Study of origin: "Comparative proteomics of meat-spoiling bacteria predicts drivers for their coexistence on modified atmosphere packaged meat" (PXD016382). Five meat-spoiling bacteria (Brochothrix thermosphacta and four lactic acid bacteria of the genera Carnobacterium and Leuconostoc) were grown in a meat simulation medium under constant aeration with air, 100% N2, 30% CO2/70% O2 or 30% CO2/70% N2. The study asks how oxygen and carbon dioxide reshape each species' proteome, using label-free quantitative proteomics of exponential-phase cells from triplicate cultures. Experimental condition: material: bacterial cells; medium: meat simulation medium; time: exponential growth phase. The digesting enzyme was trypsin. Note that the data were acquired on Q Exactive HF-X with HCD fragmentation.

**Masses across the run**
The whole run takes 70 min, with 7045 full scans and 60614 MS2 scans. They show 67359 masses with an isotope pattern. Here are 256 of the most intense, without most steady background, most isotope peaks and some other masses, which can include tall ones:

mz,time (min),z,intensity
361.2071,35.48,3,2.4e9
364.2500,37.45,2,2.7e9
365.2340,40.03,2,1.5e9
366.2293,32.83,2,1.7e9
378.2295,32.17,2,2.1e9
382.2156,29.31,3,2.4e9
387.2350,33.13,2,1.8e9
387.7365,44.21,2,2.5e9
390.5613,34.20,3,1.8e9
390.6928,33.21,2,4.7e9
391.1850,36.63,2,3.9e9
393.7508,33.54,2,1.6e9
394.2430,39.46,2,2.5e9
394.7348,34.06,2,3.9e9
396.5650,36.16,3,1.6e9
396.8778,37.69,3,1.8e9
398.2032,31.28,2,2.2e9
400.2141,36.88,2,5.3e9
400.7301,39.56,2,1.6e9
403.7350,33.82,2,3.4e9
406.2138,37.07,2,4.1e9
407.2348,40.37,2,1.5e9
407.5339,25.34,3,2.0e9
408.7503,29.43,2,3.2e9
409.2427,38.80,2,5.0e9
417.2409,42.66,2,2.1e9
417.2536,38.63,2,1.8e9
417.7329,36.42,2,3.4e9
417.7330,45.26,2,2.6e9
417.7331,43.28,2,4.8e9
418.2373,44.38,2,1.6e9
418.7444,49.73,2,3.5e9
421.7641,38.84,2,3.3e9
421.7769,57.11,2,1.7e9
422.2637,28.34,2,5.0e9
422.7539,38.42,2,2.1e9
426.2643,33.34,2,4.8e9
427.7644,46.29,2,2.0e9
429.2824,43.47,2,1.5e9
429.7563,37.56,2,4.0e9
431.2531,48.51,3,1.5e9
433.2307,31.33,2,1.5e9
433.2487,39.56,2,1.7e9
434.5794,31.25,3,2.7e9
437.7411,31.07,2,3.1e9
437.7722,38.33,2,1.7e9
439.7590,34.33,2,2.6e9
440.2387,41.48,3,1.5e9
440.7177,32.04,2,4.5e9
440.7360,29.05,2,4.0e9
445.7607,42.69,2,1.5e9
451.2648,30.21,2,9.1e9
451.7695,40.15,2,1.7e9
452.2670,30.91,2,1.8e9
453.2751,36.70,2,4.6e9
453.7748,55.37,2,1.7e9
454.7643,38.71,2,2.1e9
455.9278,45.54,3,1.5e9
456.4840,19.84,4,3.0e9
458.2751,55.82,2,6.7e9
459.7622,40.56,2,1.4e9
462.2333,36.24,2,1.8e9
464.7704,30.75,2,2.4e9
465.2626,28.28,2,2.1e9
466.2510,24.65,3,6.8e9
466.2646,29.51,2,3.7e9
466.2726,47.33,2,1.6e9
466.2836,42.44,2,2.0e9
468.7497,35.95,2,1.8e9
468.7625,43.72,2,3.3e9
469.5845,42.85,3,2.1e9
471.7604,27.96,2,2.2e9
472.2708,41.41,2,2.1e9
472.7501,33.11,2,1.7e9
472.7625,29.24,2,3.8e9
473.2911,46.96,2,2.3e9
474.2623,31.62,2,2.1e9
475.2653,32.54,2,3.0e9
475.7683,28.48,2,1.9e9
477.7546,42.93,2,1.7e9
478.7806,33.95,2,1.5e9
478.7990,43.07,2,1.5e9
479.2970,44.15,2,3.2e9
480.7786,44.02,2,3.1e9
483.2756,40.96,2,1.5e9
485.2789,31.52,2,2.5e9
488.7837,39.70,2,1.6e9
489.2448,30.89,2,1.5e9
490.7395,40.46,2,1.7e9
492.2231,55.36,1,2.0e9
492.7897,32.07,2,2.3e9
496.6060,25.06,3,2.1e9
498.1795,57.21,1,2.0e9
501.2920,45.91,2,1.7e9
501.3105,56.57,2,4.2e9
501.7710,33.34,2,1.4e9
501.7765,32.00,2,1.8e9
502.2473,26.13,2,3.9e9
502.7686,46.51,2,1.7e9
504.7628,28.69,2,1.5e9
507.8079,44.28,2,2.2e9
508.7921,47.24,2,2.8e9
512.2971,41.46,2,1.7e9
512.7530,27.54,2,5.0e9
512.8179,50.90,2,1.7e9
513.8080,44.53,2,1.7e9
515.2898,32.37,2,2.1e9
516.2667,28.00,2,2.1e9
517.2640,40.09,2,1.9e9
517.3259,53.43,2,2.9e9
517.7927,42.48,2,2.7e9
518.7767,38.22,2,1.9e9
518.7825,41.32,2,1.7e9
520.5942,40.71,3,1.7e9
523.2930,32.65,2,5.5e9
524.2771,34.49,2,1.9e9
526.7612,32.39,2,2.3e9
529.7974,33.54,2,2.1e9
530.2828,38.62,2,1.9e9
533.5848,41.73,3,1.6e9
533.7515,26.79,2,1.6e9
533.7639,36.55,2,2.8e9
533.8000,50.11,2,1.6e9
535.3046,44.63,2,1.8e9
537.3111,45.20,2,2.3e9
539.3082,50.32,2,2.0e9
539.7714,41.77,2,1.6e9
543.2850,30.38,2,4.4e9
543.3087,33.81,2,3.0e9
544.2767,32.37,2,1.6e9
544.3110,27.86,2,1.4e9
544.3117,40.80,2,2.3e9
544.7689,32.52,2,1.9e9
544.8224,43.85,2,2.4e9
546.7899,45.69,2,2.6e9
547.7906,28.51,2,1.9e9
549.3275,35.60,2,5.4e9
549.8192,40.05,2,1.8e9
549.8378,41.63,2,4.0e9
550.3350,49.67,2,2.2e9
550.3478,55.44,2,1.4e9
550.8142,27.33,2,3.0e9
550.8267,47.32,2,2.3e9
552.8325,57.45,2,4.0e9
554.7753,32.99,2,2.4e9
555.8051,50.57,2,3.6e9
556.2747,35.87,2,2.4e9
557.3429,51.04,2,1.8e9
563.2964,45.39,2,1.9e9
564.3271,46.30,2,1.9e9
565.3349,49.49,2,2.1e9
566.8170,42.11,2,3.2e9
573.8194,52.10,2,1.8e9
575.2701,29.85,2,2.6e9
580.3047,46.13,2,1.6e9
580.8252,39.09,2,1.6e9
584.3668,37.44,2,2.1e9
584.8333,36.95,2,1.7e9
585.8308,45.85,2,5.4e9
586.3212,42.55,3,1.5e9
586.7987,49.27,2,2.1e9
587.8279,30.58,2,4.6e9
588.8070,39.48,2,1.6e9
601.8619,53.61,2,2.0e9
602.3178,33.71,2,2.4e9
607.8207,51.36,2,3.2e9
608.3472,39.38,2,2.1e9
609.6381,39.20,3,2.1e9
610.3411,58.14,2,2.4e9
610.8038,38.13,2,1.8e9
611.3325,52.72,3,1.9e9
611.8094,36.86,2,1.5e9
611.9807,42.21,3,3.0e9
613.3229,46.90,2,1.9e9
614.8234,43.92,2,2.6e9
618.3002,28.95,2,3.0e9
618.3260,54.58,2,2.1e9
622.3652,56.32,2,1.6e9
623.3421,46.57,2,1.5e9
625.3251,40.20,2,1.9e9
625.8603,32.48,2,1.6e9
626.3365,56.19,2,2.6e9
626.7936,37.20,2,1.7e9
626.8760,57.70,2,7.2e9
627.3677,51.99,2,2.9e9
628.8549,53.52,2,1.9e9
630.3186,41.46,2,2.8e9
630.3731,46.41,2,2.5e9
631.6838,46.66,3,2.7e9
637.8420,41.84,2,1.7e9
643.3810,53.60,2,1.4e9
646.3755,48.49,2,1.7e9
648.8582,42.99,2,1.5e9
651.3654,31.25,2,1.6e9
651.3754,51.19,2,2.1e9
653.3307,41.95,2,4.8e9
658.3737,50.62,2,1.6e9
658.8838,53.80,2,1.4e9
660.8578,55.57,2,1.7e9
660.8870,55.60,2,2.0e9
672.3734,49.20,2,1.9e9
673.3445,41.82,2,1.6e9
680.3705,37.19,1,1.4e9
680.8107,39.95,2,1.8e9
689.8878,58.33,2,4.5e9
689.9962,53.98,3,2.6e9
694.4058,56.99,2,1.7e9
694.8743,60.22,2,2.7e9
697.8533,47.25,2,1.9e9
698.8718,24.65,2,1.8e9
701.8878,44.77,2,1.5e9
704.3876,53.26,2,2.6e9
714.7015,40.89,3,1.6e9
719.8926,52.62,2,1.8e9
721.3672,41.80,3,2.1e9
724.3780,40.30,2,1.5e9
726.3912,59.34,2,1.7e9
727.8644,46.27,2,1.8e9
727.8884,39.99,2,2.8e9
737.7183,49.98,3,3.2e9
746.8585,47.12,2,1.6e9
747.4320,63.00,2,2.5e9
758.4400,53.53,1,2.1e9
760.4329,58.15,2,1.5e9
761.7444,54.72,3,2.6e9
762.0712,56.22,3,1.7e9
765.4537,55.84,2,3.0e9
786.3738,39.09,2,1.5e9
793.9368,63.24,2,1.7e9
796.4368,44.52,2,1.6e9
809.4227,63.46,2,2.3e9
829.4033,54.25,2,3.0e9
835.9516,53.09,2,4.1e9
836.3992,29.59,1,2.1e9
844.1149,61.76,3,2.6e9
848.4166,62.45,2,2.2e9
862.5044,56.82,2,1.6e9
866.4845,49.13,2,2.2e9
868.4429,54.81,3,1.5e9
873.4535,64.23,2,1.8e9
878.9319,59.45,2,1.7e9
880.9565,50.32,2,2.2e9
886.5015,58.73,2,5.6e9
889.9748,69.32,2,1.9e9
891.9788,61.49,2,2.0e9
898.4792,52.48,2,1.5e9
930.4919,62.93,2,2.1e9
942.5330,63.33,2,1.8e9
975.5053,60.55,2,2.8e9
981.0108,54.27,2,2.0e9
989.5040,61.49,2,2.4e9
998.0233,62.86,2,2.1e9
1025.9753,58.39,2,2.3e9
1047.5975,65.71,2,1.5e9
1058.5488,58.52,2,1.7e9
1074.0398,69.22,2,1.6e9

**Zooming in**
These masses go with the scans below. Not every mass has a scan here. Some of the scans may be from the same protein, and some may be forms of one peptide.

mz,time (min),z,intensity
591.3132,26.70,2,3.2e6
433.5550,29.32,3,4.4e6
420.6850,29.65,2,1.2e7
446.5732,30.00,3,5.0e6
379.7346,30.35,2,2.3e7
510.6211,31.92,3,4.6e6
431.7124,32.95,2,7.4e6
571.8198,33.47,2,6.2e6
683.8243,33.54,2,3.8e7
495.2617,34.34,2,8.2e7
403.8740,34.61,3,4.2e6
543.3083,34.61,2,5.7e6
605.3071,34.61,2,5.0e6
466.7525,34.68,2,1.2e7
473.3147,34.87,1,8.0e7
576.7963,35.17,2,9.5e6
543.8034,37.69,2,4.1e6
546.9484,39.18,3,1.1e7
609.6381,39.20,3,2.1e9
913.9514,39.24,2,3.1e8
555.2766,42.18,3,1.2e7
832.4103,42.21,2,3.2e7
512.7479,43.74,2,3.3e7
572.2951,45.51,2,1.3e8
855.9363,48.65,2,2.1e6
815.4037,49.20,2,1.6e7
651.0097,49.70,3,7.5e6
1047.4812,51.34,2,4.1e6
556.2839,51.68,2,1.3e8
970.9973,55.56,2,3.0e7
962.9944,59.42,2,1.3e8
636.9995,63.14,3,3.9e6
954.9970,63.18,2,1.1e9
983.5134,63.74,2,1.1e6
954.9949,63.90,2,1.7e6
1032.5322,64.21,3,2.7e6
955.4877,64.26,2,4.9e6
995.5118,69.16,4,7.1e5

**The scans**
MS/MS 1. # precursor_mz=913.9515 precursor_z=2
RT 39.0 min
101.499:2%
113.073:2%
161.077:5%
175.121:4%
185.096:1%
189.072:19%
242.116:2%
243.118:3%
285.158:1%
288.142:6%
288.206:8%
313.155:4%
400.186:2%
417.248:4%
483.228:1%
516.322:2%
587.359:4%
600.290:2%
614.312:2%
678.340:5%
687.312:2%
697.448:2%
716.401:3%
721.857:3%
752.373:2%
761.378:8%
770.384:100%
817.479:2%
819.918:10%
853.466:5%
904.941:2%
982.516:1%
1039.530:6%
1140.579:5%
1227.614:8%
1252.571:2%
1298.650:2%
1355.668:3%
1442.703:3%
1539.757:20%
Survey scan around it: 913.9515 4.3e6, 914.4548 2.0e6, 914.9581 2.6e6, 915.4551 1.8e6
Peak identities: {"y1 +R": 175.121, "y2 +L": 288.206, "y3 +E": 417.248, "y4 +V": 516.322, "y5 +A": 587.359, "y6 +E": 716.401, "y7 +H": 853.466, "y8 +E": 982.516, "y9 +G": 1039.530, "y10 +T": 1140.579, "y11 +S": 1227.614, "y11^2+": 614.312, "y12 +A": 1298.650, "y13 +G": 1355.668, "y13^2+": 678.340, "y14 +S": 1442.703, "y14^2+": 721.857, "y15 +P": 1539.757, "y15^2+": 770.384, "y16^2+ +V": 819.918, "b2 +GM": 189.072, "b3 +V": 288.142, "b7": 600.290, "y15-H2O^2+": 761.378, "a2": 161.077, "precursor-H2O^2+": 904.941, "PS internal": 185.096, "PSG internal": 242.116, "PSGA internal": 313.155, "PSGAS internal": 400.186}
ID: GMVPSGASTGEHEAVELR, firm, 99%

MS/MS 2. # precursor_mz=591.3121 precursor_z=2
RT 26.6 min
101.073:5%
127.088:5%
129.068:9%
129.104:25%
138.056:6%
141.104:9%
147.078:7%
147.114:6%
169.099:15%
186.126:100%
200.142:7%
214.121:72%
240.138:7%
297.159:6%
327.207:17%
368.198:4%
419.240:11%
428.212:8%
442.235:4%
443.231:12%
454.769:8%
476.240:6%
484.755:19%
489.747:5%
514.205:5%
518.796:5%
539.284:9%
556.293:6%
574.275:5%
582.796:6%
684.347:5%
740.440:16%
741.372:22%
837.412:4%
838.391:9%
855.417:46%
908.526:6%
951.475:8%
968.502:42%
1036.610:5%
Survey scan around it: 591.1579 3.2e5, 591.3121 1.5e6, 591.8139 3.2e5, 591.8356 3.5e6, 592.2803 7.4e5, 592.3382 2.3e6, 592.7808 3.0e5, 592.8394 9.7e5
Peak identities: {"y1 +K": 147.114, "y5": 556.293, "y7 +GA": 684.347, "y8 +G": 741.372, "y9 +N": 855.417, "y9^2+": 428.212, "y10 +I": 968.502, "y10^2+": 484.755, "b2 +NV": 214.121, "b3 +I": 327.207, "y1-H2O": 129.104, "y9-H2O": 837.412, "y9-NH3": 838.391, "y10-NH3": 951.475, "y10-NH3^2+": 476.240, "a2": 186.126, "precursor-NH3^2+": 582.796, "GA-CO internal": 101.073, "GA internal": 129.068}
ID: NVINGGAHSANK, firm, 99%

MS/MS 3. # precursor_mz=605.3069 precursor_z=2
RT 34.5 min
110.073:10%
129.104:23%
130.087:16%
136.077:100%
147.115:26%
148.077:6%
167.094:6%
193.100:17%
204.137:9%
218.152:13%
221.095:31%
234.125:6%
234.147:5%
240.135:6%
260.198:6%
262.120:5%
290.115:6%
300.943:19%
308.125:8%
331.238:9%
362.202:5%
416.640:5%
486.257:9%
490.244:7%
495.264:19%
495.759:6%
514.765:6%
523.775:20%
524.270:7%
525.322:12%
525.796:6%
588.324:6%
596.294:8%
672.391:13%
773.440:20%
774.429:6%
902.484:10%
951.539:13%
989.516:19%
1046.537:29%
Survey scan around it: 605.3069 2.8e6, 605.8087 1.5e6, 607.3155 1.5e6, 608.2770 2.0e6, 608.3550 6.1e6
Peak identities: {"y1 +K": 147.115, "y2 +L": 260.198, "y3 +A": 331.238, "y4 +H[+57.0215]": 525.322, "y5 +F": 672.391, "y6 +T": 773.440, "y7 +E": 902.484, "y8 +S": 989.516, "y8^2+": 495.264, "y9 +G": 1046.537, "y9^2+": 523.775, "b2 +YG": 221.095, "b3 +S": 308.125, "y1-H2O": 129.104, "y1-NH3": 130.087, "y8-H2O^2+": 486.257, "y9-H2O^2+": 514.765, "b3-H2O": 290.115, "a2": 193.100, "precursor-H2O^2+": 596.294, "imm. H": 110.073, "imm. Y": 136.077}
ID: YGSETFH[+57.0215]ALK, good, 90%

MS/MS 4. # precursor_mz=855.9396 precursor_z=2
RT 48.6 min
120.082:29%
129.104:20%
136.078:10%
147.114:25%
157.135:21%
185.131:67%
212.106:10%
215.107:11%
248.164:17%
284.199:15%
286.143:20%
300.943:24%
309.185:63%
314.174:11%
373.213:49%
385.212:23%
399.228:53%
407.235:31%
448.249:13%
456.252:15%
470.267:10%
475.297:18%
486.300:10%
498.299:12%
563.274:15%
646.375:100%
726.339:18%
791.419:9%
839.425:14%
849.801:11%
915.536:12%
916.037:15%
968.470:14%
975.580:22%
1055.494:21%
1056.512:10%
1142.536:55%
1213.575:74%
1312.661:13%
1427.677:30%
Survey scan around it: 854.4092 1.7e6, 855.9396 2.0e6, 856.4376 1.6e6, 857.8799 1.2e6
Peak identities: {"y1 +K": 147.114, "y2 +T": 248.164, "y4 +AE": 448.249, "y5 +D": 563.274, "y6 +Y": 726.339, "y7 +L": 839.425, "y8 +E": 968.470, "y9 +S": 1055.494, "y10 +S": 1142.536, "y11 +A": 1213.575, "y13 +DV": 1427.677, "b2 +IA": 185.131, "b3 +V": 284.199, "b4 +D": 399.228, "b5 +V": 498.299, "y1-H2O": 129.104, "a2": 157.135, "VD internal": 215.107, "AVD internal": 286.143, "VDV internal": 314.174, "AVDV internal": 385.212, "imm. Y": 136.078}
ID: IAVDVASSELYDAETK, firm, 99%

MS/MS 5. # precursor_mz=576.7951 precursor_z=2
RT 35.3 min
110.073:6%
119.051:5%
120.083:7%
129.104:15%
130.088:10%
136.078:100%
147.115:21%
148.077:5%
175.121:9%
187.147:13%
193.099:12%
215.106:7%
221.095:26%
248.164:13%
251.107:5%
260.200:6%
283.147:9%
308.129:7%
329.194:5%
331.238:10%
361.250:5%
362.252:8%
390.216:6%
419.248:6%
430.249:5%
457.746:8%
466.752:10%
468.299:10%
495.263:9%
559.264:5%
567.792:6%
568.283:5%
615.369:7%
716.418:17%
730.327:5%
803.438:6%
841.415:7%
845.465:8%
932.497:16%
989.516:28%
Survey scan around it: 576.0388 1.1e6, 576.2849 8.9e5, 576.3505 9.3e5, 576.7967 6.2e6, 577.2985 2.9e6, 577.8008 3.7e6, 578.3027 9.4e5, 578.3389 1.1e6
Against scan 3, this peptide measures about 57.02 Da lighter. Recurring here: that scan's b2, b3, y1, y2 and y3. Shifted by that mass: that scan's y4 to 468.299, y5 to 615.369, y6 to 716.418, y7 to 845.465, y8 to 932.497.
Peak identities: {"y1 +K": 147.115, "y2 +L": 260.200, "y3 +A": 331.238, "y4 +H": 468.299, "y5 +F": 615.369, "y6 +T": 716.418, "y7 +E": 845.465, "y8 +S": 932.497, "y8^2+": 466.752, "y9 +G": 989.516, "y9^2+": 495.263, "b2 +YG": 221.095, "b3 +S": 308.129, "y1-H2O": 129.104, "y1-NH3": 130.088, "y8-H2O^2+": 457.746, "a2": 193.099, "precursor-H2O^2+": 567.792, "precursor-NH3^2+": 568.283, "imm. H": 110.073, "imm. F": 120.083, "imm. Y": 136.078}
ID: YGSETFHALK, firm, 99%

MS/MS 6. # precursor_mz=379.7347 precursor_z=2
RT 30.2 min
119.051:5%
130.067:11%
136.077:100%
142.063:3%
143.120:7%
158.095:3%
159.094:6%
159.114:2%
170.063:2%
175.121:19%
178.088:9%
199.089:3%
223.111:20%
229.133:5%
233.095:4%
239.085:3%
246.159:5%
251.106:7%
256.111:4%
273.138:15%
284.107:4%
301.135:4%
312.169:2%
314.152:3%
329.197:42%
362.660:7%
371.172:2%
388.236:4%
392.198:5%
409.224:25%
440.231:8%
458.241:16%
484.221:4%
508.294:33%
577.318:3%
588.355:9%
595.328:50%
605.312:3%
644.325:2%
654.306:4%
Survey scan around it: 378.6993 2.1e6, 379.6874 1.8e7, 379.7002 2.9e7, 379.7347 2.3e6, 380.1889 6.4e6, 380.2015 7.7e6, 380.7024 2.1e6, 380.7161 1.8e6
Peak identities: {"y1 +R": 175.121, "y2 +A": 246.159, "y4 +AA": 388.236, "y6 +SI": 588.355, "y1-NH3": 158.095, "y2-NH3": 229.133, "a2": 143.120}
ID: AVSIAAAR, tentative, 55%

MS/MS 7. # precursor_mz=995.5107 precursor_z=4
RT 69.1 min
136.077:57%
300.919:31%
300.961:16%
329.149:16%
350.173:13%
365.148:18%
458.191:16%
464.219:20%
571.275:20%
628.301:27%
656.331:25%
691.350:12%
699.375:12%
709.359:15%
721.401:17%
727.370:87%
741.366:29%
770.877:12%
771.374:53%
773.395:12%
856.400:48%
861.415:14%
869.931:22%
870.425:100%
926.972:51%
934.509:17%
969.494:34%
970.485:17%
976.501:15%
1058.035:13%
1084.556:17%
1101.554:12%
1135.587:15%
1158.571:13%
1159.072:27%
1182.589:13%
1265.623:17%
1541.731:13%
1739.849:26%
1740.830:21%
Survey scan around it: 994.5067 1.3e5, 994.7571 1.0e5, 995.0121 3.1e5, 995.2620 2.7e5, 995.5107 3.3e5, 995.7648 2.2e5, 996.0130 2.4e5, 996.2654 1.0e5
Peak identities: {"y8": 741.366, "b4": 329.149, "b5 +E": 458.191, "b6 +L": 571.275, "b7 +G": 628.301, "b8 +V": 727.370, "b11 +PLF": 1084.556, "b8-H2O": 709.359, "a8": 699.375, "SYV internal": 350.173, "NSY internal": 365.148, "NSYV internal": 464.219, "PLFSYL internal": 721.401, "imm. Y": 136.077}
ID: AAADELGVPLFSYLGGANSYVLPTPM[+15.9949]M[+15.9949]NVINGGAHSANK, tentative, 60%

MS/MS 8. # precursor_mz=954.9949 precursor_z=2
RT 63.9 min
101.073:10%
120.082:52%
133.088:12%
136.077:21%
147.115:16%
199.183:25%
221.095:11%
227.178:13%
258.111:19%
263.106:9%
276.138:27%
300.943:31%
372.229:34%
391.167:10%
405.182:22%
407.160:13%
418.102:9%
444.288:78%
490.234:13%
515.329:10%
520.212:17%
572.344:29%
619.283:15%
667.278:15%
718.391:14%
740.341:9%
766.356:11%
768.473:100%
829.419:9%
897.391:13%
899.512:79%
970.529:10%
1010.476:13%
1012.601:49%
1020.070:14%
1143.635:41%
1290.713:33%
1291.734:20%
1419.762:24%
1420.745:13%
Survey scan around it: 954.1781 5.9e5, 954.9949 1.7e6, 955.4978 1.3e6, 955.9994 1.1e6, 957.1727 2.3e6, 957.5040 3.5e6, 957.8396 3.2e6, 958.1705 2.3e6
Peak identities: {"y1 +K": 147.115, "y4 +PTV": 444.288, "y5 +A": 515.329, "y6 +G": 572.344, "y8 +PV": 768.473, "y9 +M": 899.512, "y10 +I": 1012.601, "y11 +M": 1143.635, "y12 +F": 1290.713, "y13 +E": 1419.762, "b4": 490.234, "b5 +E": 619.283, "b6 +F": 766.356, "b7 +M": 897.391, "b8 +I": 1010.476, "QE internal": 258.111, "DF internal": 263.106, "FQ internal": 276.138, "DFQ internal": 391.167, "FQE internal": 405.182, "DFQE internal": 520.212, "imm. Q": 101.073, "imm. F": 120.082}
ID: VDFQEFMIMPVGAPTVK, firm, 99%

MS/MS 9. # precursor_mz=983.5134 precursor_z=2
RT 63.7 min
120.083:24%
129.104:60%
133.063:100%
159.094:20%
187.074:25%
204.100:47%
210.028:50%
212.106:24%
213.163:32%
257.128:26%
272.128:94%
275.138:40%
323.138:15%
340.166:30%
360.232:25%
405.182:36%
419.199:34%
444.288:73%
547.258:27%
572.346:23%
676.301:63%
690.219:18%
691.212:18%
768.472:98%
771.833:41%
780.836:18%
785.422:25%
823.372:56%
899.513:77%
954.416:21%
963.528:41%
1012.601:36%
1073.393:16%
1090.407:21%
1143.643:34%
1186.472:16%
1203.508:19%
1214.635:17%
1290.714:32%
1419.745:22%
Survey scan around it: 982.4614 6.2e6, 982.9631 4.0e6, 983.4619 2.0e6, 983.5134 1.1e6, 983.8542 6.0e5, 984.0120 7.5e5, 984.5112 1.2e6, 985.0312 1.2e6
Against scan 8, this peptide measures about 57.04 Da heavier. The peaks in common include scan 8's y4, y6, y8, y9, y10, y11, y12 and y13. Shifted by that mass: that scan's b4 to 547.258, b7 to 954.416.
Peak identities: {"y4": 444.288, "y6 +GA": 572.346, "y8 +PV": 768.472, "y9 +M": 899.513, "y10 +I": 1012.601, "y11 +M": 1143.643, "y12 +F": 1290.714, "y13 +E": 1419.745, "b2 +[+57.0215]-VD": 272.128, "b3 +F": 419.199, "b4 +Q": 547.258, "b5 +E": 676.301, "b6 +F": 823.372, "b7 +M": 954.416, "a1": 129.104, "FQE internal": 405.182, "imm. F": 120.083}
ID: [+57.0215]-VDFQEFMIMPVGAPTVK, fair, 70%

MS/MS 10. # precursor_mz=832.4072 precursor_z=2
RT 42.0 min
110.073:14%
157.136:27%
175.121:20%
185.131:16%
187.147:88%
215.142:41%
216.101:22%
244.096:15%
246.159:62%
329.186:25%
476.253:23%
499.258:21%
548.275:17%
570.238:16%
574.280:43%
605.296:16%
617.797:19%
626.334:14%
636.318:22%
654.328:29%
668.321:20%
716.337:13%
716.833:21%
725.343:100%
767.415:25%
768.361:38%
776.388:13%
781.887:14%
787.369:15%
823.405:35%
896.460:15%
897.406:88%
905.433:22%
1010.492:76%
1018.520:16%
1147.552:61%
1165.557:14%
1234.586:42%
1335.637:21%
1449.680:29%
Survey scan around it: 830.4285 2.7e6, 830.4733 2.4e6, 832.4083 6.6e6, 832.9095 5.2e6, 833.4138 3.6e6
Peak identities: {"y5": 548.275, "y7 +LD": 776.388, "y8 +E": 905.433, "y9 +I": 1018.520, "y10 +M[+15.9949]": 1165.557, "b2 +AI": 185.131, "b5 +DQA": 499.258, "y10-H2O": 1147.552, "y10-H2O^2+": 574.280, "a2": 157.136, "precursor-H2O^2+": 823.405}
ID: AIDQAM[+15.9949]IELDGTENK, good, 90%

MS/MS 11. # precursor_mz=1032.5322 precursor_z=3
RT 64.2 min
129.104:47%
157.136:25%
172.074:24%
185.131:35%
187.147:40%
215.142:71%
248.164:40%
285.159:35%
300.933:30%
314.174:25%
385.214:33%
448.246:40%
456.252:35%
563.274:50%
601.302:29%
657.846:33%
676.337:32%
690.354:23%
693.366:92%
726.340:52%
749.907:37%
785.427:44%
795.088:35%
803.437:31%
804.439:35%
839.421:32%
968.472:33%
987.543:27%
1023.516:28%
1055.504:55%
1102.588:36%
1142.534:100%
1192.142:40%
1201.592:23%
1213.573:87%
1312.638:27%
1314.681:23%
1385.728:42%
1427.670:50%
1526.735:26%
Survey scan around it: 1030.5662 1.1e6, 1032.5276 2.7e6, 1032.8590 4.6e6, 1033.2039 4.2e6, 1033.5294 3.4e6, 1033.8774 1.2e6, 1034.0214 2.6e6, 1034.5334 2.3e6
Compared with scan 4, the neutral mass is about 1384.71 Da heavier. Recurring here: scan 4's y5, y6, y7, y8, y9, y10, y11 and y13.
Peak identities: {"y2 +TK": 248.164, "y4 +AE": 448.246, "y5 +D": 563.274, "y6 +Y": 726.340, "y7 +L": 839.421, "y8 +E": 968.472, "y9 +S": 1055.504, "y10 +S": 1142.534, "y11 +A": 1213.573, "y12 +V": 1312.638, "y13 +D": 1427.670, "y14 +V": 1526.735, "b2 +AI": 185.131, "b3 +E": 314.174, "b4 +A": 385.214, "b5 +A": 456.252, "b7 +GY": 676.337, "b8 +K": 804.439, "b12": 1201.592, "b12^2+": 601.302, "b13 +I": 1314.681, "b13^2+": 657.846, "b14 +A": 1385.728, "b14^2+": 693.366, "b15^2+ +I": 749.907, "b16^2+ +A": 785.427, "y1-H2O": 129.104, "a2": 157.136}
ID: AIEAAGYKPGQDIAIAVDVASSELYDAETK, firm, 99%

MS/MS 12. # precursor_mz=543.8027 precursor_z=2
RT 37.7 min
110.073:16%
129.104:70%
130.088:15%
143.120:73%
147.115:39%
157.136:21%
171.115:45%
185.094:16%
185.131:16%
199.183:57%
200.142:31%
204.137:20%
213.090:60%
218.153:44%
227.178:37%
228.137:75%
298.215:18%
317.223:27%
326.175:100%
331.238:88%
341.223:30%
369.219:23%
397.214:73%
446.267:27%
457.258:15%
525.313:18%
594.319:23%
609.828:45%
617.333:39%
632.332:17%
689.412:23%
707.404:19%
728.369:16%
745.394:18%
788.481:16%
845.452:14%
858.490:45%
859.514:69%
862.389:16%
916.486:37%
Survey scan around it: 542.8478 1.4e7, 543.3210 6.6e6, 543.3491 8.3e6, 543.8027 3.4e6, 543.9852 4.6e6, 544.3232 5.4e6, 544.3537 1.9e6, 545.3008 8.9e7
Peak identities: {"y1 +K": 147.115, "y2 +A": 218.153, "y3 +I": 331.238, "y6 +N[+0.9840]DA": 632.332, "y8 +NV": 845.452, "y9 +A": 916.486, "b2 +AV": 171.115, "y1-H2O": 129.104, "y1-NH3": 130.088, "y2-H2O": 200.142, "a2": 143.120}
ID: AVANVN[+0.9840]DAIAK, good, 90%

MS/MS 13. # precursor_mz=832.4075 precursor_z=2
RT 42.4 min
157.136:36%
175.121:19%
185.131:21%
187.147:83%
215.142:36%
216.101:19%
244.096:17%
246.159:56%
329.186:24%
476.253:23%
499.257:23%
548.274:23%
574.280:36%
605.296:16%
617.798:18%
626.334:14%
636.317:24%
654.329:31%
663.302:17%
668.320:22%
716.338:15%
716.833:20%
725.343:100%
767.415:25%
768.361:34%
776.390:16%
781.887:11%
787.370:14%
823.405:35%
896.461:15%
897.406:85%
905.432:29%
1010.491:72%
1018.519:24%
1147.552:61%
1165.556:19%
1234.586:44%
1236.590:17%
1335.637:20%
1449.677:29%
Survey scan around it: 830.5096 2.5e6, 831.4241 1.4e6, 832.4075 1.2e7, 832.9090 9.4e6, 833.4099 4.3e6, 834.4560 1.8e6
The same precursor as scan 10 and at about the same time. Shared peaks include scan 10's b2, b5, y5, y7, y8, y9 and y10.
Peak identities: {"y5": 548.274, "y6 +D": 663.302, "y7 +L": 776.390, "y8 +E": 905.432, "y9 +I": 1018.519, "y10 +M[+15.9949]": 1165.556, "y11 +A": 1236.590, "b2 +AI": 185.131, "b5 +DQA": 499.257, "y10-H2O": 1147.552, "y10-H2O^2+": 574.280, "a2": 157.136, "precursor-H2O^2+": 823.405}
ID: AIDQAM[+15.9949]IELDGTENK, firm, 99%

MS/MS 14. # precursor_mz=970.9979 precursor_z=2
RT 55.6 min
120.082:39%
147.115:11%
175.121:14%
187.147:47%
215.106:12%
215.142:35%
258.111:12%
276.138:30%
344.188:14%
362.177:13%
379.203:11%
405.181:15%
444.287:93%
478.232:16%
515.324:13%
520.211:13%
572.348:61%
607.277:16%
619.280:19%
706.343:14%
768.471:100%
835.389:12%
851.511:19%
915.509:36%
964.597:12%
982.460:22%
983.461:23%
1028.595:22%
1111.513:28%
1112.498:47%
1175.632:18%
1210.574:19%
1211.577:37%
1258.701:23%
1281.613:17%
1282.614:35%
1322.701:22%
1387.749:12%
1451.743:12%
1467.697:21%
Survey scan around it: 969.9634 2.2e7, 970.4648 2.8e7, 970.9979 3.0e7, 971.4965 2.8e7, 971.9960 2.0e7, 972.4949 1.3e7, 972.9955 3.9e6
Against scan 8, the neutral mass is about 32.01 Da heavier. Shared peaks include that scan's b5, y1, y4, y5, y6 and y8. Shifted by that mass: that scan's y11 to 1175.632, y12 to 1322.701, y13 to 1451.743.
Peak identities: {"y1 +K": 147.115, "y4 +PTV": 444.287, "y5 +A": 515.324, "y6 +G": 572.348, "y8 +PV": 768.471, "y9 +M[+15.9949]": 915.509, "y10 +I": 1028.595, "y11 +M[+15.9949]": 1175.632, "y12 +F": 1322.701, "y13 +E": 1451.743, "b2 +VD": 215.106, "b3 +F": 362.177, "b5 +QE": 619.280, "y9-CH4SO": 851.511, "y10-CH4SO": 964.597, "y12-CH4SO": 1258.701, "y13-CH4SO": 1387.749, "QE internal": 258.111, "FQ internal": 276.138, "FQE internal": 405.181, "DFQE internal": 520.211, "imm. F": 120.082}
ID: VDFQEFM[+15.9949]IM[+15.9949]PVGAPTVK, good, 90%
Another precursor seems to contribute: TLEEGQAVEFEVETSDR/2 at m/z 969.96, with y1 175.121, b2 215.142, b3 344.188, y4 478.232, y5 607.277, y6 706.343, y7 835.389, y8 982.460, y10 1210.574, y11 1281.613

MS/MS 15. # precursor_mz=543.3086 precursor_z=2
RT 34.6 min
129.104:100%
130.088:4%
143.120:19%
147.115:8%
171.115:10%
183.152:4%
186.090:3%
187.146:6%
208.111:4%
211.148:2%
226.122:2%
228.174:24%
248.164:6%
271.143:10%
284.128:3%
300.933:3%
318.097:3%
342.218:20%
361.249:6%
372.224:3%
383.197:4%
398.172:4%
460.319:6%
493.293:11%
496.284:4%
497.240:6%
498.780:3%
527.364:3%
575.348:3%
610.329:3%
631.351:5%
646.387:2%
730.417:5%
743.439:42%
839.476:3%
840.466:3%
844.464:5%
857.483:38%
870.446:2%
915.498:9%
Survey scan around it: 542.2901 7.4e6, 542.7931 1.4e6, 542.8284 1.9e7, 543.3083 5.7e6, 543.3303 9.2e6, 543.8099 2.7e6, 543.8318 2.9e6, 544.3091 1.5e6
Compared with scan 12, this peptide measures about 0.99 Da lighter. Shared peaks include scan 12's b2 and y1. Moved by the same mass: that scan's y6 to 631.351, y8 to 844.464, y9 to 915.498.
Peak identities: {"y1 +K": 147.115, "y6": 631.351, "y7 +V": 730.417, "y8 +N": 844.464, "y9 +A": 915.498, "b2 +AV": 171.115, "y1-H2O": 129.104, "y1-NH3": 130.088, "y10-H2O^2+": 498.780, "a2": 143.120}
ID: AVANVNDAIAK, firm, 99%
Another precursor seems to contribute: VKNPADVLTK/2 at m/z 542.83, with b2 228.174, y2 248.164, b3 342.218, y3 361.249, y4 460.319, y5 575.348, y6 646.387, y7 743.439, y8 857.483

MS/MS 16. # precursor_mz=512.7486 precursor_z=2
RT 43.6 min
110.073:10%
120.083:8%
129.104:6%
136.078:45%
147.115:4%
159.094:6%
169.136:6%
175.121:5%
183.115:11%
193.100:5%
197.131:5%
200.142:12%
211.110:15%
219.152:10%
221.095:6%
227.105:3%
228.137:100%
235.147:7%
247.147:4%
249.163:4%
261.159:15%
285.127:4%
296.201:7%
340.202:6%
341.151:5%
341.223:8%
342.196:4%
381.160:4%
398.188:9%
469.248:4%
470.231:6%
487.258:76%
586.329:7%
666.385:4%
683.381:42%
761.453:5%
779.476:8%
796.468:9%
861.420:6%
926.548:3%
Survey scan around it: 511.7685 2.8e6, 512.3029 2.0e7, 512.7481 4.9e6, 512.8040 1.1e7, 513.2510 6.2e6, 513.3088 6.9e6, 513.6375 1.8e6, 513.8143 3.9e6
Relative to scan 5, the neutral mass is about 128.09 Da lighter. Recurring here: that scan's b2. Moved by the same mass: scan 5's y4 to 340.202 (y3 here), y9 to 861.420 (y8 here).
Peak identities: {"y3 +HAL": 340.202, "y4 +F": 487.258, "y8": 861.420, "b2 +YG": 221.095, "a2": 193.100, "imm. H": 110.073, "imm. F": 120.083, "imm. Y": 136.078}
ID: YGSETFHAL, good, 90%

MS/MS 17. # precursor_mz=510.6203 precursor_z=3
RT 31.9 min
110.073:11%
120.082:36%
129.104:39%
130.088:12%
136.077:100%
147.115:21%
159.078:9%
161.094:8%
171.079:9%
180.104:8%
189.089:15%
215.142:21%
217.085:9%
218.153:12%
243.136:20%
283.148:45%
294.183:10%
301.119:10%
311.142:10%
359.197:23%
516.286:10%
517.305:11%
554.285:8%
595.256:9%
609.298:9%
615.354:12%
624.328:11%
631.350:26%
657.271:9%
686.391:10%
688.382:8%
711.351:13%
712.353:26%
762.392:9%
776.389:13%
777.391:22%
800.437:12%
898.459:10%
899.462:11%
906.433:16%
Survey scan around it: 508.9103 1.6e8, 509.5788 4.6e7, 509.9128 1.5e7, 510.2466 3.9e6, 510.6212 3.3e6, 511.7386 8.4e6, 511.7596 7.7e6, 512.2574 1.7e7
Against scan 15, the neutral mass is about 444.24 Da heavier. Shared peaks include that scan's y1 and y6. Moved by the same mass: scan 15's b2 to 615.354 (b6 here).
Peak identities: {"y1 +K": 147.115, "y2 +A": 218.153, "y5 +DAI": 517.305, "y6 +N": 631.350, "b2 +GT": 159.078, "b5 +TK[+57.0215]A": 516.286, "b6 +V": 615.354, "b7 +A": 686.391, "b8 +N": 800.437, "y1-H2O": 129.104, "y1-NH3": 130.088, "NDA internal": 301.119}
ID: GTTK[+57.0215]AVANVNDAIAK, tentative, 55% / [+57.0215]-GTTKAVANVNDAIAK, speculative, 15%

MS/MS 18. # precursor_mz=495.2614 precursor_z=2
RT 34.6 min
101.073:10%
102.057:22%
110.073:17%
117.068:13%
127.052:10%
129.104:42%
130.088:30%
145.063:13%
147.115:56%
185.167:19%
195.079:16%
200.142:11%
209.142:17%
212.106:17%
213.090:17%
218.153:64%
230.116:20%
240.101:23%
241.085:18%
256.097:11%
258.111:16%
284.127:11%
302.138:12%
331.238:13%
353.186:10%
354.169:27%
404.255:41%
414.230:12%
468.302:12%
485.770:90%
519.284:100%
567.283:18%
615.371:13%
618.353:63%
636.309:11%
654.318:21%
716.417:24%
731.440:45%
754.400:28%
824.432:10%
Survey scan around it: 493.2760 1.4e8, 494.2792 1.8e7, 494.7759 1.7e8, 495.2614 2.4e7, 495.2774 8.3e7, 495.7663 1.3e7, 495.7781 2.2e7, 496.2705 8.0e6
Against scan 5, the neutral mass is about 163.07 Da lighter. Recurring here: scan 5's y1, y3, y4, y5 and y6. Shifted by that mass: that scan's b3 to 145.063 (b2 here).
Peak identities: {"y1 +K": 147.115, "y3 +AL": 331.238, "y4 +H": 468.302, "y5 +F": 615.371, "y6 +T": 716.417, "b2 +GS": 145.063, "y1-H2O": 129.104, "y1-NH3": 130.088, "y7-H2O^2+": 414.230, "b2-H2O": 127.052, "b3-H2O": 256.097, "a2": 117.068, "imm. E": 102.057, "imm. H": 110.073}
ID: GSETFHALK, good, 95% / GSETFHLAK, speculative, 5%

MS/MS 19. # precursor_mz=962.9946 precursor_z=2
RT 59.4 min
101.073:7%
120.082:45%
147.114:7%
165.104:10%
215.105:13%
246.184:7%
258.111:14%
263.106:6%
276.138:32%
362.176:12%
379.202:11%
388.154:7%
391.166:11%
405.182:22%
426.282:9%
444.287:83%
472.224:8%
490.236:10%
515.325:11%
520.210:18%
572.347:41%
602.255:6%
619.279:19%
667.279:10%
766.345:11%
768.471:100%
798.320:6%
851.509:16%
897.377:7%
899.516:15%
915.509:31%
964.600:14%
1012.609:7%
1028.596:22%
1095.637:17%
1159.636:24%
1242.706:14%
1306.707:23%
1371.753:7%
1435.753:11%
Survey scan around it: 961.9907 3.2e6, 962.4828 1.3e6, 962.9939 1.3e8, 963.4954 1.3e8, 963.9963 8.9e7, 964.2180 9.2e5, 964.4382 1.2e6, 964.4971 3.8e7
Against scan 14, the neutral mass is about 16.01 Da lighter. Shared peaks include that scan's b5, y1, y4, y5, y6, y8, y9 and y10. Shifted by that mass: that scan's y11 to 1159.636, y12 to 1306.707, y13 to 1435.753.
Peak identities: {"y1 +K": 147.114, "y2 +V": 246.184, "y4 +PT": 444.287, "y5 +A": 515.325, "y6 +G": 572.347, "y8 +PV": 768.471, "y9 +M[+15.9949]": 915.509, "y10 +I": 1028.596, "y11 +M": 1159.636, "y12 +F": 1306.707, "y13 +E": 1435.753, "b2 +VD": 215.105, "b3 +F": 362.176, "b4 +Q": 490.236, "b5 +E": 619.279, "b6 +F": 766.345, "y9-CH4SO": 851.509, "y10-CH4SO": 964.600, "y11-CH4SO": 1095.637, "y12-CH4SO": 1242.706, "y13-CH4SO": 1371.753, "b4-H2O": 472.224, "b5-NH3": 602.255, "QE internal": 258.111, "DF internal": 263.106, "FQ internal": 276.138, "DFQ internal": 391.166, "FQE internal": 405.182, "DFQE internal": 520.210, "imm. Q": 101.073, "imm. F": 120.082}
ID: VDFQEFMIM[+15.9949]PVGAPTVK, good, 95%

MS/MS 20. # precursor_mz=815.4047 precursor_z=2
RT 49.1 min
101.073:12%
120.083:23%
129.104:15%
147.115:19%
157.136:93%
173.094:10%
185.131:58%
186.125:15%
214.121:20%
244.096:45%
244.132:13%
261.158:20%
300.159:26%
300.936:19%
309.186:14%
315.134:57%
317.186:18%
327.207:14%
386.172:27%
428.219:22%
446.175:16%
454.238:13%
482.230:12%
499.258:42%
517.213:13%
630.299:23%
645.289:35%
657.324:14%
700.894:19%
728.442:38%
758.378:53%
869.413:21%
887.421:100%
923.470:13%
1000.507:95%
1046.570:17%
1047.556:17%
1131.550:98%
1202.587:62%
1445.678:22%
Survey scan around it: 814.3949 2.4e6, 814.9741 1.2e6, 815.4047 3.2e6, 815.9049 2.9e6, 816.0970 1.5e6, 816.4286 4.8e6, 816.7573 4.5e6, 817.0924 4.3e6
Peak identities: {"y1 +K": 147.115, "y2 +N": 261.158, "y6": 645.289, "y7 +L": 758.378, "y8 +E": 887.421, "y9 +I": 1000.507, "y10 +M": 1131.550, "y11 +A": 1202.587, "y13 +DQ": 1445.678, "b2 +AI": 185.131, "b3 +D": 300.159, "b4 +Q": 428.219, "b5 +A": 499.258, "b6 +M": 630.299, "y1-H2O": 129.104, "y2-NH3": 244.132, "y8-H2O": 869.413, "b5-NH3": 482.230, "a2": 157.136, "DQ internal": 244.096, "DQA internal": 315.134, "DQAM internal": 446.175, "imm. Q": 101.073}
ID: AIDQAMIELD[-18.0106]GTENK, speculative, 35% / AIDQAMIELDGT[-18.0106]ENK, speculative, 35% / AIDQAMIELDGTE[-18.0106]NK, speculative, 15%

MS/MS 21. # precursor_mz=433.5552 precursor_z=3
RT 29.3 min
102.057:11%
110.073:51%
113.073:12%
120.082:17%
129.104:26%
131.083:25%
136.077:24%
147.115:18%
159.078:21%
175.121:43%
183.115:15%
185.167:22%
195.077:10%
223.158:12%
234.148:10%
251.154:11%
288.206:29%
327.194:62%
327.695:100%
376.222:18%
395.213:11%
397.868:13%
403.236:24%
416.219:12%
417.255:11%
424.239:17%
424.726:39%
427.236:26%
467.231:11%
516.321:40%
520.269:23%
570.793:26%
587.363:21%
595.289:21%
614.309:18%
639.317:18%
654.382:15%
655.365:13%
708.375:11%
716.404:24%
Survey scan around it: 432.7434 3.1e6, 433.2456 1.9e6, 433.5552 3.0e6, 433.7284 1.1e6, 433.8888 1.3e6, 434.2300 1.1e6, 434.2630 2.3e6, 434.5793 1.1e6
Against scan 1, the neutral mass is about 528.24 Da lighter. Recurring here: that scan's y1, y2, y3, y4, y5, y6 and y11^2+.
Peak identities: {"y1 +R": 175.121, "y2 +L": 288.206, "y3 +E": 417.255, "y4 +V": 516.321, "y5 +A": 587.363, "y6 +E": 716.404, "y7^2+ +H": 427.236, "y9^2+ +GE": 520.269, "y10^2+ +T": 570.793, "y11^2+ +S": 614.309, "b2 +AS": 159.078, "a2": 131.083, "imm. E": 102.057, "imm. H": 110.073}
ID: ASTGEHEAVELR, firm, 99%

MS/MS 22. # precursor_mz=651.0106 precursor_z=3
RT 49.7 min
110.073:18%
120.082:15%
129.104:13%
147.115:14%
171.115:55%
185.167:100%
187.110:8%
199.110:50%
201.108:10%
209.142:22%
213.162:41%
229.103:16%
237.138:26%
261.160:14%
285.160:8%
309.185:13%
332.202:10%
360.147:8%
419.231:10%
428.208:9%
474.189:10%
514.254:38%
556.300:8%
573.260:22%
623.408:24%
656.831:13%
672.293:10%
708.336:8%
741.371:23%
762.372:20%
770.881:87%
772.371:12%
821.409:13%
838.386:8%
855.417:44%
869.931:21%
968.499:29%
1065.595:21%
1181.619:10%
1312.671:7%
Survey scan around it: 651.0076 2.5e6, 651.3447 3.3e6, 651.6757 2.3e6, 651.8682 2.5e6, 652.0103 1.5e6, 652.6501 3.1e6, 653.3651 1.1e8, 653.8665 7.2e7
Relative to scan 2, this peptide measures about 769.40 Da heavier. Shared peaks include that scan's y1, y8, y9, y9^2+ and y10.
Peak identities: {"y1 +K": 147.115, "y2 +N": 261.160, "y3 +A": 332.202, "y4 +S": 419.231, "y8": 741.371, "y9 +N": 855.417, "y9^2+": 428.208, "y10 +I": 968.499, "y12 +NV": 1181.619, "y13 +M": 1312.671, "y13^2+": 656.831, "y15^2+ +PM": 770.881, "y16^2+ +T": 821.409, "y17^2+ +P": 869.931, "b2 +VL": 213.162, "y1-H2O": 129.104, "y9-NH3": 838.386, "y15-NH3^2+": 762.372, "a2": 185.167, "PT-CO internal": 171.115, "PT internal": 199.110, "PM-CO internal": 201.108, "PM internal": 229.103, "ING internal": 285.160, "PMM internal": 360.147, "PMMN internal": 474.189, "PMMNV internal": 573.260, "PTPMMN internal": 672.293, "imm. H": 110.073}
ID: VLPTPMMNVINGGAHSANK, firm, 99%

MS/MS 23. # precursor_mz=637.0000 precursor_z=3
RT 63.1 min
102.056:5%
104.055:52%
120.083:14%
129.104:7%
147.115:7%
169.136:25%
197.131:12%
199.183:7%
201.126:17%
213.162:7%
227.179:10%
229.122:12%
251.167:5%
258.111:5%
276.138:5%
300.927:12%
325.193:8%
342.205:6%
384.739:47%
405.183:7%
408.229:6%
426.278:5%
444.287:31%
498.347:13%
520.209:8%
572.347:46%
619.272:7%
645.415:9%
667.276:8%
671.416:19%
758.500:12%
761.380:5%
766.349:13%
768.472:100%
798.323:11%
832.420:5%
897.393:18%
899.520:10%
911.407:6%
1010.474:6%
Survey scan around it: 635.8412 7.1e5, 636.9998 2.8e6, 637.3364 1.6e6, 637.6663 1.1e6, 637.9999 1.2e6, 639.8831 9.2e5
The same neutral mass as scan 8, at another charge. Shared peaks include that scan's b6, b7, b8, y1, y4, y6, y8 and y9.
Peak identities: {"y1 +K": 147.115, "y4 +PTV": 444.287, "y6 +GA": 572.347, "y7 +V": 671.416, "y8 +P": 768.472, "y8^2+": 384.739, "y9 +M": 899.520, "b6": 766.349, "b7 +M": 897.393, "b8 +I": 1010.474, "y1-H2O": 129.104, "y4-H2O": 426.278, "PV-CO internal": 169.136, "PV internal": 197.131, "TV internal": 201.126, "QE internal": 258.111, "FQ internal": 276.138, "PVGA internal": 325.193, "FQE internal": 405.183, "DFQE internal": 520.209, "imm. E": 102.056, "imm. M": 104.055, "imm. F": 120.083}
ID: VDFQEFMIMPVGAPTVK, firm, 99%

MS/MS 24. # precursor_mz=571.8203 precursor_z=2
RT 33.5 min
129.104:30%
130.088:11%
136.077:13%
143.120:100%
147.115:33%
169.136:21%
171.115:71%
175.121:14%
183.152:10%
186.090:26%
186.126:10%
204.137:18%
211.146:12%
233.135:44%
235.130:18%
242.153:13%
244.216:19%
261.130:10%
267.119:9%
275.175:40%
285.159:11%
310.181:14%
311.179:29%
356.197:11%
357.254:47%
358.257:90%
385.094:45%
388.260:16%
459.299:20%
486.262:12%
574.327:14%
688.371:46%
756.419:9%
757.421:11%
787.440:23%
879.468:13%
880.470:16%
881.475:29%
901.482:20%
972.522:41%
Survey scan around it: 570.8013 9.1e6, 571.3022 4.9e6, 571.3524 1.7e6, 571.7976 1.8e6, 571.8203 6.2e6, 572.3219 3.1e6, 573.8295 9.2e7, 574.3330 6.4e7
Peak identities: none made
ID: no reliable match

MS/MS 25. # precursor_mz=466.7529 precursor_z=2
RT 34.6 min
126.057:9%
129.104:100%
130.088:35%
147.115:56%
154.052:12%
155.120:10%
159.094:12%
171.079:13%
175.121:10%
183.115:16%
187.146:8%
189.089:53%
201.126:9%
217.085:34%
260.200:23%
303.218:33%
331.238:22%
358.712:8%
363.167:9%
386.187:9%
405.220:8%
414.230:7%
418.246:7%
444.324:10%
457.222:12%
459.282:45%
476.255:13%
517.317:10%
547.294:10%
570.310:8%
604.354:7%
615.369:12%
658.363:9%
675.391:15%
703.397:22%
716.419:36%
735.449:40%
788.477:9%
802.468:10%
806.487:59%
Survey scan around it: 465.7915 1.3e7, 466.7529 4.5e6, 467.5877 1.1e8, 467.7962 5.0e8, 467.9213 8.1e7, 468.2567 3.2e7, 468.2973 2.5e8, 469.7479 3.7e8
Relative to scan 18, the neutral mass is about 57.02 Da lighter. Shared peaks include scan 18's y1, y3, y5 and y6.
Peak identities: {"y1 +K": 147.115, "y2 +L": 260.200, "y3 +A": 331.238, "y5 +FH": 615.369, "y6 +T": 716.419, "y6^2+": 358.712, "b2 +SE": 217.085, "y1-H2O": 129.104, "y1-NH3": 130.088, "y7-H2O^2+": 414.230, "a2": 189.089, "TFH internal": 386.187, "TFHA internal": 457.222}
ID: SETFHALK, firm, 99%

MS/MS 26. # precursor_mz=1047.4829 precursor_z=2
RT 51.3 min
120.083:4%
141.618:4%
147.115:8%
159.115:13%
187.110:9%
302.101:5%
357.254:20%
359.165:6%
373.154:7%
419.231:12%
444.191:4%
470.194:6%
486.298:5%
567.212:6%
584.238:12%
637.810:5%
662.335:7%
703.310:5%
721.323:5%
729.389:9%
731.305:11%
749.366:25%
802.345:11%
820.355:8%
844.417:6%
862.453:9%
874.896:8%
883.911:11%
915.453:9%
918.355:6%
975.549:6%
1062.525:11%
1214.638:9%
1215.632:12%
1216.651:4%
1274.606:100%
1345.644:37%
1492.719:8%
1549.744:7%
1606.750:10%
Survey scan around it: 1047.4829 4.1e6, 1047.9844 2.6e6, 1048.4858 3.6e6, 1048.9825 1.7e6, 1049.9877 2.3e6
Peak identities: {"y1 +K": 147.115, "y3 +PL": 357.254, "y4 +E": 486.298, "y6 +NE": 729.389, "y7 +D": 844.417, "y8 +A": 915.453, "y9 +F": 1062.525, "y11 +PD": 1274.606, "y11^2+": 637.810, "y12 +A": 1345.644, "y13 +F": 1492.719, "y14 +G": 1549.744, "y15 +G": 1606.750, "b2 +SV": 187.110, "b4 +GD": 359.165, "b9": 820.355, "b5-H2O": 470.194, "b7-H2O": 584.238, "b8-H2O": 731.305, "b9-H2O": 802.345, "a2": 159.115, "GDE internal": 302.101, "imm. F": 120.083}
ID: SVGDEGGFAPDFADNEEPLK, firm, 99%

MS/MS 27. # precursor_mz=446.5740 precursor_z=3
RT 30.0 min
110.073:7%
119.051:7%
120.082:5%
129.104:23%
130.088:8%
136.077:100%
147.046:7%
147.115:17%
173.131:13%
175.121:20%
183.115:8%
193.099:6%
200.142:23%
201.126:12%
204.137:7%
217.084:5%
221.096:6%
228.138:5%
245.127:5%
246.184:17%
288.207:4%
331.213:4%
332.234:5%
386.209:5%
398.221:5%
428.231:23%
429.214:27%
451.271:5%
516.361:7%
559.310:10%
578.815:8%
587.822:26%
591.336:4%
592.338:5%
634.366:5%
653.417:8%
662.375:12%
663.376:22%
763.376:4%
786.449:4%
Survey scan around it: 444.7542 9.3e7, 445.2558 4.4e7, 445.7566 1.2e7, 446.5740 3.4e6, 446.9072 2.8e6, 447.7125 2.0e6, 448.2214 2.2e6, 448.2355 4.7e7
Against scan 3, this peptide measures about 128.10 Da heavier. Shared peaks include that scan's b2 and y1. Moved by the same mass, divided by the ion's charge: scan 3's y4 to 653.417 (y5 here), y8^2+ to 559.310 (y9^2+ here), y9^2+ to 587.822 (y10^2+ here).
Peak identities: {"y1 +K": 147.115, "y2 +K[+57.0215]": 332.234, "y4 +AL": 516.361, "y5 +H": 653.417, "y7^2+ +TF": 451.271, "y9^2+ +SE": 559.310, "y10^2+ +G": 587.822, "b2 +YG": 221.096, "y1-H2O": 129.104, "y1-NH3": 130.088, "y10-H2O^2+": 578.815, "a2": 193.099, "SE internal": 217.084, "imm. H": 110.073, "imm. F": 120.082, "imm. Y": 136.077}
ID: YGSETFHALK[+57.0215]K, fair, 75%

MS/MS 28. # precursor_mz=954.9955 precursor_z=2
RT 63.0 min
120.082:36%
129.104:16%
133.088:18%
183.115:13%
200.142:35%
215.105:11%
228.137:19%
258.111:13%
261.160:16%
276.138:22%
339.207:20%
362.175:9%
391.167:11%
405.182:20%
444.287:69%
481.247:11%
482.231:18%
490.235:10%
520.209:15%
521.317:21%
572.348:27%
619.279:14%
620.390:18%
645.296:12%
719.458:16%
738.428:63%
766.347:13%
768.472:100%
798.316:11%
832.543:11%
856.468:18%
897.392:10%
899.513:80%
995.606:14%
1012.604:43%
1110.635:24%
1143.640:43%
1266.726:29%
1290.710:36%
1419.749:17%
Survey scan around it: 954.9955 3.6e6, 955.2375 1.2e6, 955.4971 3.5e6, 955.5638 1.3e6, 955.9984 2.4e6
The same precursor as scan 8. Shared peaks include scan 8's y4, y6, y8, y9, y10, y11, y12 and y13.
Peak identities: {"y4": 444.287, "y6 +GA": 572.348, "y8 +PV": 768.472, "y9 +M": 899.513, "y10 +I": 1012.604, "y11 +M": 1143.640, "y12 +F": 1290.710, "y13 +E": 1419.749, "b2 +VD": 215.105, "b3 +F": 362.175, "b4 +Q": 490.235, "b5 +E": 619.279, "b6 +F": 766.347, "b7 +M": 897.392, "y1-H2O": 129.104, "VGA internal": 228.137, "QE internal": 258.111, "FQ internal": 276.138, "DFQ internal": 391.167, "FQE internal": 405.182, "DFQE internal": 520.209, "imm. F": 120.082}
ID: VDFQEFMIMPVGAPTVK, firm, 99%

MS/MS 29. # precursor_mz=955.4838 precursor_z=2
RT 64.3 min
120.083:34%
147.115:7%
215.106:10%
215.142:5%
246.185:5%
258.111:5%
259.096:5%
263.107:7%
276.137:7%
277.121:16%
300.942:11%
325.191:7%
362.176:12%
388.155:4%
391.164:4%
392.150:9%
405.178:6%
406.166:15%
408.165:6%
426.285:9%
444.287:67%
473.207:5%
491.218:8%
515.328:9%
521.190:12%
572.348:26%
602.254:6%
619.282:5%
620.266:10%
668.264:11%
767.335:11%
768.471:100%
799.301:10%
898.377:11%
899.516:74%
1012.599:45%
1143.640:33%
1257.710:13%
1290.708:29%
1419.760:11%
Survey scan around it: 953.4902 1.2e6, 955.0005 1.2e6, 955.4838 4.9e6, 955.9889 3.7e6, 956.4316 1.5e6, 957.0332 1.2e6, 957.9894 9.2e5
Against scan 23, the neutral mass is about 0.97 Da heavier. Recurring here: scan 23's y1, y4, y6, y8 and y9. Moved by the same mass: that scan's b6 to 767.335, b7 to 898.377.
Peak identities: {"y1 +K": 147.115, "y2 +V": 246.185, "y4 +PT": 444.287, "y5 +A": 515.328, "y6 +G": 572.348, "y8 +PV": 768.471, "y9 +M": 899.516, "y10 +I": 1012.599, "y11 +M": 1143.640, "y12 +F": 1290.708, "y13 +E": 1419.760, "b2 +VD": 215.106, "b3 +F": 362.176, "b4 +Q[+0.9840]": 491.218, "b5 +E": 620.266, "b6 +F": 767.335, "b7 +M": 898.377, "b4-H2O": 473.207, "b5-H2O": 602.254, "Q[+0.9840]E internal": 259.096, "DF internal": 263.107, "FQ[+0.9840] internal": 277.121, "PVGA internal": 325.191, "FQ[+0.9840]E-H2O internal": 388.155, "DFQ[+0.9840] internal": 392.150, "FQ[+0.9840]E internal": 406.166, "EFM internal": 408.165, "imm. F": 120.083}
ID: VDFQ[+0.9840]EFMIMPVGAPTVK, firm, 99%

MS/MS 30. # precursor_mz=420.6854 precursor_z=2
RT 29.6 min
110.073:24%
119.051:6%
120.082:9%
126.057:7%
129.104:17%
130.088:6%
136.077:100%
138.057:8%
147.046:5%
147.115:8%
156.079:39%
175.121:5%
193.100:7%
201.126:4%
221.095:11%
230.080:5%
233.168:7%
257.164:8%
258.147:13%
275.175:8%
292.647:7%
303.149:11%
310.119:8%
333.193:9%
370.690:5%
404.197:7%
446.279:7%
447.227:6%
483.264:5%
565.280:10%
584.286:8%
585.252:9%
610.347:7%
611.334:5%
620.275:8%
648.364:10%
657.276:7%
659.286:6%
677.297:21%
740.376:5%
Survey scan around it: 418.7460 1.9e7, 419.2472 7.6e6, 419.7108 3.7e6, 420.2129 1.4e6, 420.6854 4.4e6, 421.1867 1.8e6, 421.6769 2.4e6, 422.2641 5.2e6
Against scan 16, the neutral mass is about 184.13 Da lighter. Recurring here: that scan's b2. Moved by the same mass: that scan's y3 to 156.079 (y1 here), y8 to 677.297 (y6 here).
Peak identities: {"y1 +H": 156.079, "y2 +F": 303.149, "y3 +T": 404.197, "y5 +SE": 620.275, "y6 +G": 677.297, "b2 +YG": 221.095, "y6-H2O": 659.286, "a2": 193.100, "imm. H": 110.073, "imm. F": 120.082, "imm. Y": 136.077}
ID: YGSETFH, firm, 98%

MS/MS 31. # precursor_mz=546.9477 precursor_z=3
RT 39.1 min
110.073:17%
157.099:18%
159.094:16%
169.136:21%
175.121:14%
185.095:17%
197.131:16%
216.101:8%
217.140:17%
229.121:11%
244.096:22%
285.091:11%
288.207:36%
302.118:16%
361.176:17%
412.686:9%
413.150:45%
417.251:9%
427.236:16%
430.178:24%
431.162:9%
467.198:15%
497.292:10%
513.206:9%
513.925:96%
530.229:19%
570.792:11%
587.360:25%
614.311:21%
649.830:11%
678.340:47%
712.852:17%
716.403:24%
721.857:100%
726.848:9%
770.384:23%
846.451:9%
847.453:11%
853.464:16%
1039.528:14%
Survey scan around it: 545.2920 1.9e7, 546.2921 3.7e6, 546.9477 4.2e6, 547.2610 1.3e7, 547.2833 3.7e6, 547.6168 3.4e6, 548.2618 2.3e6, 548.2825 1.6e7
Relative to scan 1, this peptide measures about 188.07 Da lighter. Recurring here: that scan's y5, y6, y7, y9, y11^2+, y13^2+, y14^2+ and y15^2+.
Peak identities: {"y1 +R": 175.121, "y2 +L": 288.207, "y3 +E": 417.251, "y5 +AV": 587.360, "y6 +E": 716.403, "y7 +H": 853.464, "y7^2+": 427.236, "y9 +GE": 1039.528, "y10^2+ +T": 570.792, "y11^2+ +S": 614.311, "y12^2+ +A": 649.830, "y13^2+ +G": 678.340, "y14^2+ +S": 721.857, "y15^2+ +P": 770.384, "y15^3+": 513.925, "b2 +VP": 197.131, "y14-H2O^2+": 712.852, "a2": 169.136, "PS-CO internal": 157.099, "PS internal": 185.095, "SGA internal": 216.101, "VE internal": 229.121, "EHEA internal": 467.198, "imm. H": 110.073}
ID: VPSGASTGEHEAVELR, firm, 99%

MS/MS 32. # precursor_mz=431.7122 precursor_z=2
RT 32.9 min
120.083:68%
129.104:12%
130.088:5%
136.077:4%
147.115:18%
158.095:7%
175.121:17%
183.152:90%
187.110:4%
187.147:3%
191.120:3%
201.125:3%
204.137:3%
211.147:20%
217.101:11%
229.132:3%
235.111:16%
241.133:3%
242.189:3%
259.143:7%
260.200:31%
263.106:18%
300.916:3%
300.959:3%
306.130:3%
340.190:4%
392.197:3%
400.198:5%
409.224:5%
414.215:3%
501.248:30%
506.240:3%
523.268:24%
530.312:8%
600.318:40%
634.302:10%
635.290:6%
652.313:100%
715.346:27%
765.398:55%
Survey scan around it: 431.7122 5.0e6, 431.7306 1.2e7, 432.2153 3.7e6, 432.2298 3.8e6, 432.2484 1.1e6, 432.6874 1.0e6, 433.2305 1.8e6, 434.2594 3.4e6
Peak identities: {"y1 +R": 175.121, "y3 +D[-18.0106]Q": 400.198, "y4 +T": 501.248, "y5 +V": 600.318, "y6 +D": 715.346, "b2 +FD": 263.106, "y1-NH3": 158.095, "a2": 235.111, "imm. F": 120.083}
ID: FDVTD[-18.0106]QR, good, 85%

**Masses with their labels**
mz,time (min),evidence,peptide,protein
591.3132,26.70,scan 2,NVINGGAHSANK,eno
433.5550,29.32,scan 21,ASTGEHEAVELR,eno
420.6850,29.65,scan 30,YGSETFH,eno
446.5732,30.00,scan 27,YGSETFHALK[+57.0215]K (uncertain),"eno, if the peptide is right"
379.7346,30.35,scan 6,AVSIAAAR (uncertain),"eno, if the peptide is right"
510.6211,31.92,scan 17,GTTK[+57.0215]AVANVNDAIAK (uncertain),"eno, if the peptide is right"
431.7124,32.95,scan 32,FDVTD[-18.0106]QR,eno
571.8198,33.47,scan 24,unknown,-
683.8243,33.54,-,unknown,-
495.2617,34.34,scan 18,GSETFHALK,eno
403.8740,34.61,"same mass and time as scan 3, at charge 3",YGSETFH[+57.0215]ALK,eno
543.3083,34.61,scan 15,AVANVNDAIAK,eno
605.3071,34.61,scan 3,YGSETFH[+57.0215]ALK,eno
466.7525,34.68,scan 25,SETFHALK,eno
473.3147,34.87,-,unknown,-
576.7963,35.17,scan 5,YGSETFHALK,eno
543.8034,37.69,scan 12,AVANVN[+0.9840]DAIAK,eno
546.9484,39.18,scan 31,VPSGASTGEHEAVELR,eno
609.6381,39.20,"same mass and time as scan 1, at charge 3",GMVPSGASTGEHEAVELR,eno
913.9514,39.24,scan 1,GMVPSGASTGEHEAVELR,eno
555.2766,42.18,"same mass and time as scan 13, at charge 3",AIDQAM[+15.9949]IELDGTENK,eno
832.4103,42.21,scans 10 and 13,AIDQAM[+15.9949]IELDGTENK,eno
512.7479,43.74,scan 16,YGSETFHAL,eno
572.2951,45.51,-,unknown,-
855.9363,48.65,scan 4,IAVDVASSELYDAETK,eno
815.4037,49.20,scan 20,AIDQAMIELD[-18.0106]GTENK (site uncertain),eno
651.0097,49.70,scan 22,VLPTPMMNVINGGAHSANK,eno
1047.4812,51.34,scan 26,SVGDEGGFAPDFADNEEPLK,eno
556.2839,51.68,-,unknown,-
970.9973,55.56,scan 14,VDFQEFM[+15.9949]IM[+15.9949]PVGAPTVK,eno
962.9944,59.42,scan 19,VDFQEFMIM[+15.9949]PVGAPTVK,eno
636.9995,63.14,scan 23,VDFQEFMIMPVGAPTVK,eno
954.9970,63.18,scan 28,VDFQEFMIMPVGAPTVK,eno
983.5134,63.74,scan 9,[+57.0215]-VDFQEFMIMPVGAPTVK (uncertain),"eno, if the peptide is right"
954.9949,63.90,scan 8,VDFQEFMIMPVGAPTVK,eno
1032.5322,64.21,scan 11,AIEAAGYKPGQDIAIAVDVASSELYDAETK,eno
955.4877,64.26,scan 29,VDFQ[+0.9840]EFMIMPVGAPTVK,eno
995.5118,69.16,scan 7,AAADELGVPLFSYLGGANSYVLPTPM[+15.9949]M[+15.9949]NVINGGAHSANK (uncertain),"eno, if the peptide is right"

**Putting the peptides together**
- Scans 1, 2, 3, 4, 5, 8, 10, 11, 12, 13, 14, 15, 16, 18, 19, 20, 21, 22, 23, 25, 26, 28, 29, 30, 31 and 32: 17 peptides of Enolase (eno, A0AB35G0D6). These scans cover residues 35-52, 67-77, 83-104, 142-177, 182-191, 202-221 and 226-255 of its 441 residues. Scans 6, 7, 9, 17 and 27 may belong here too.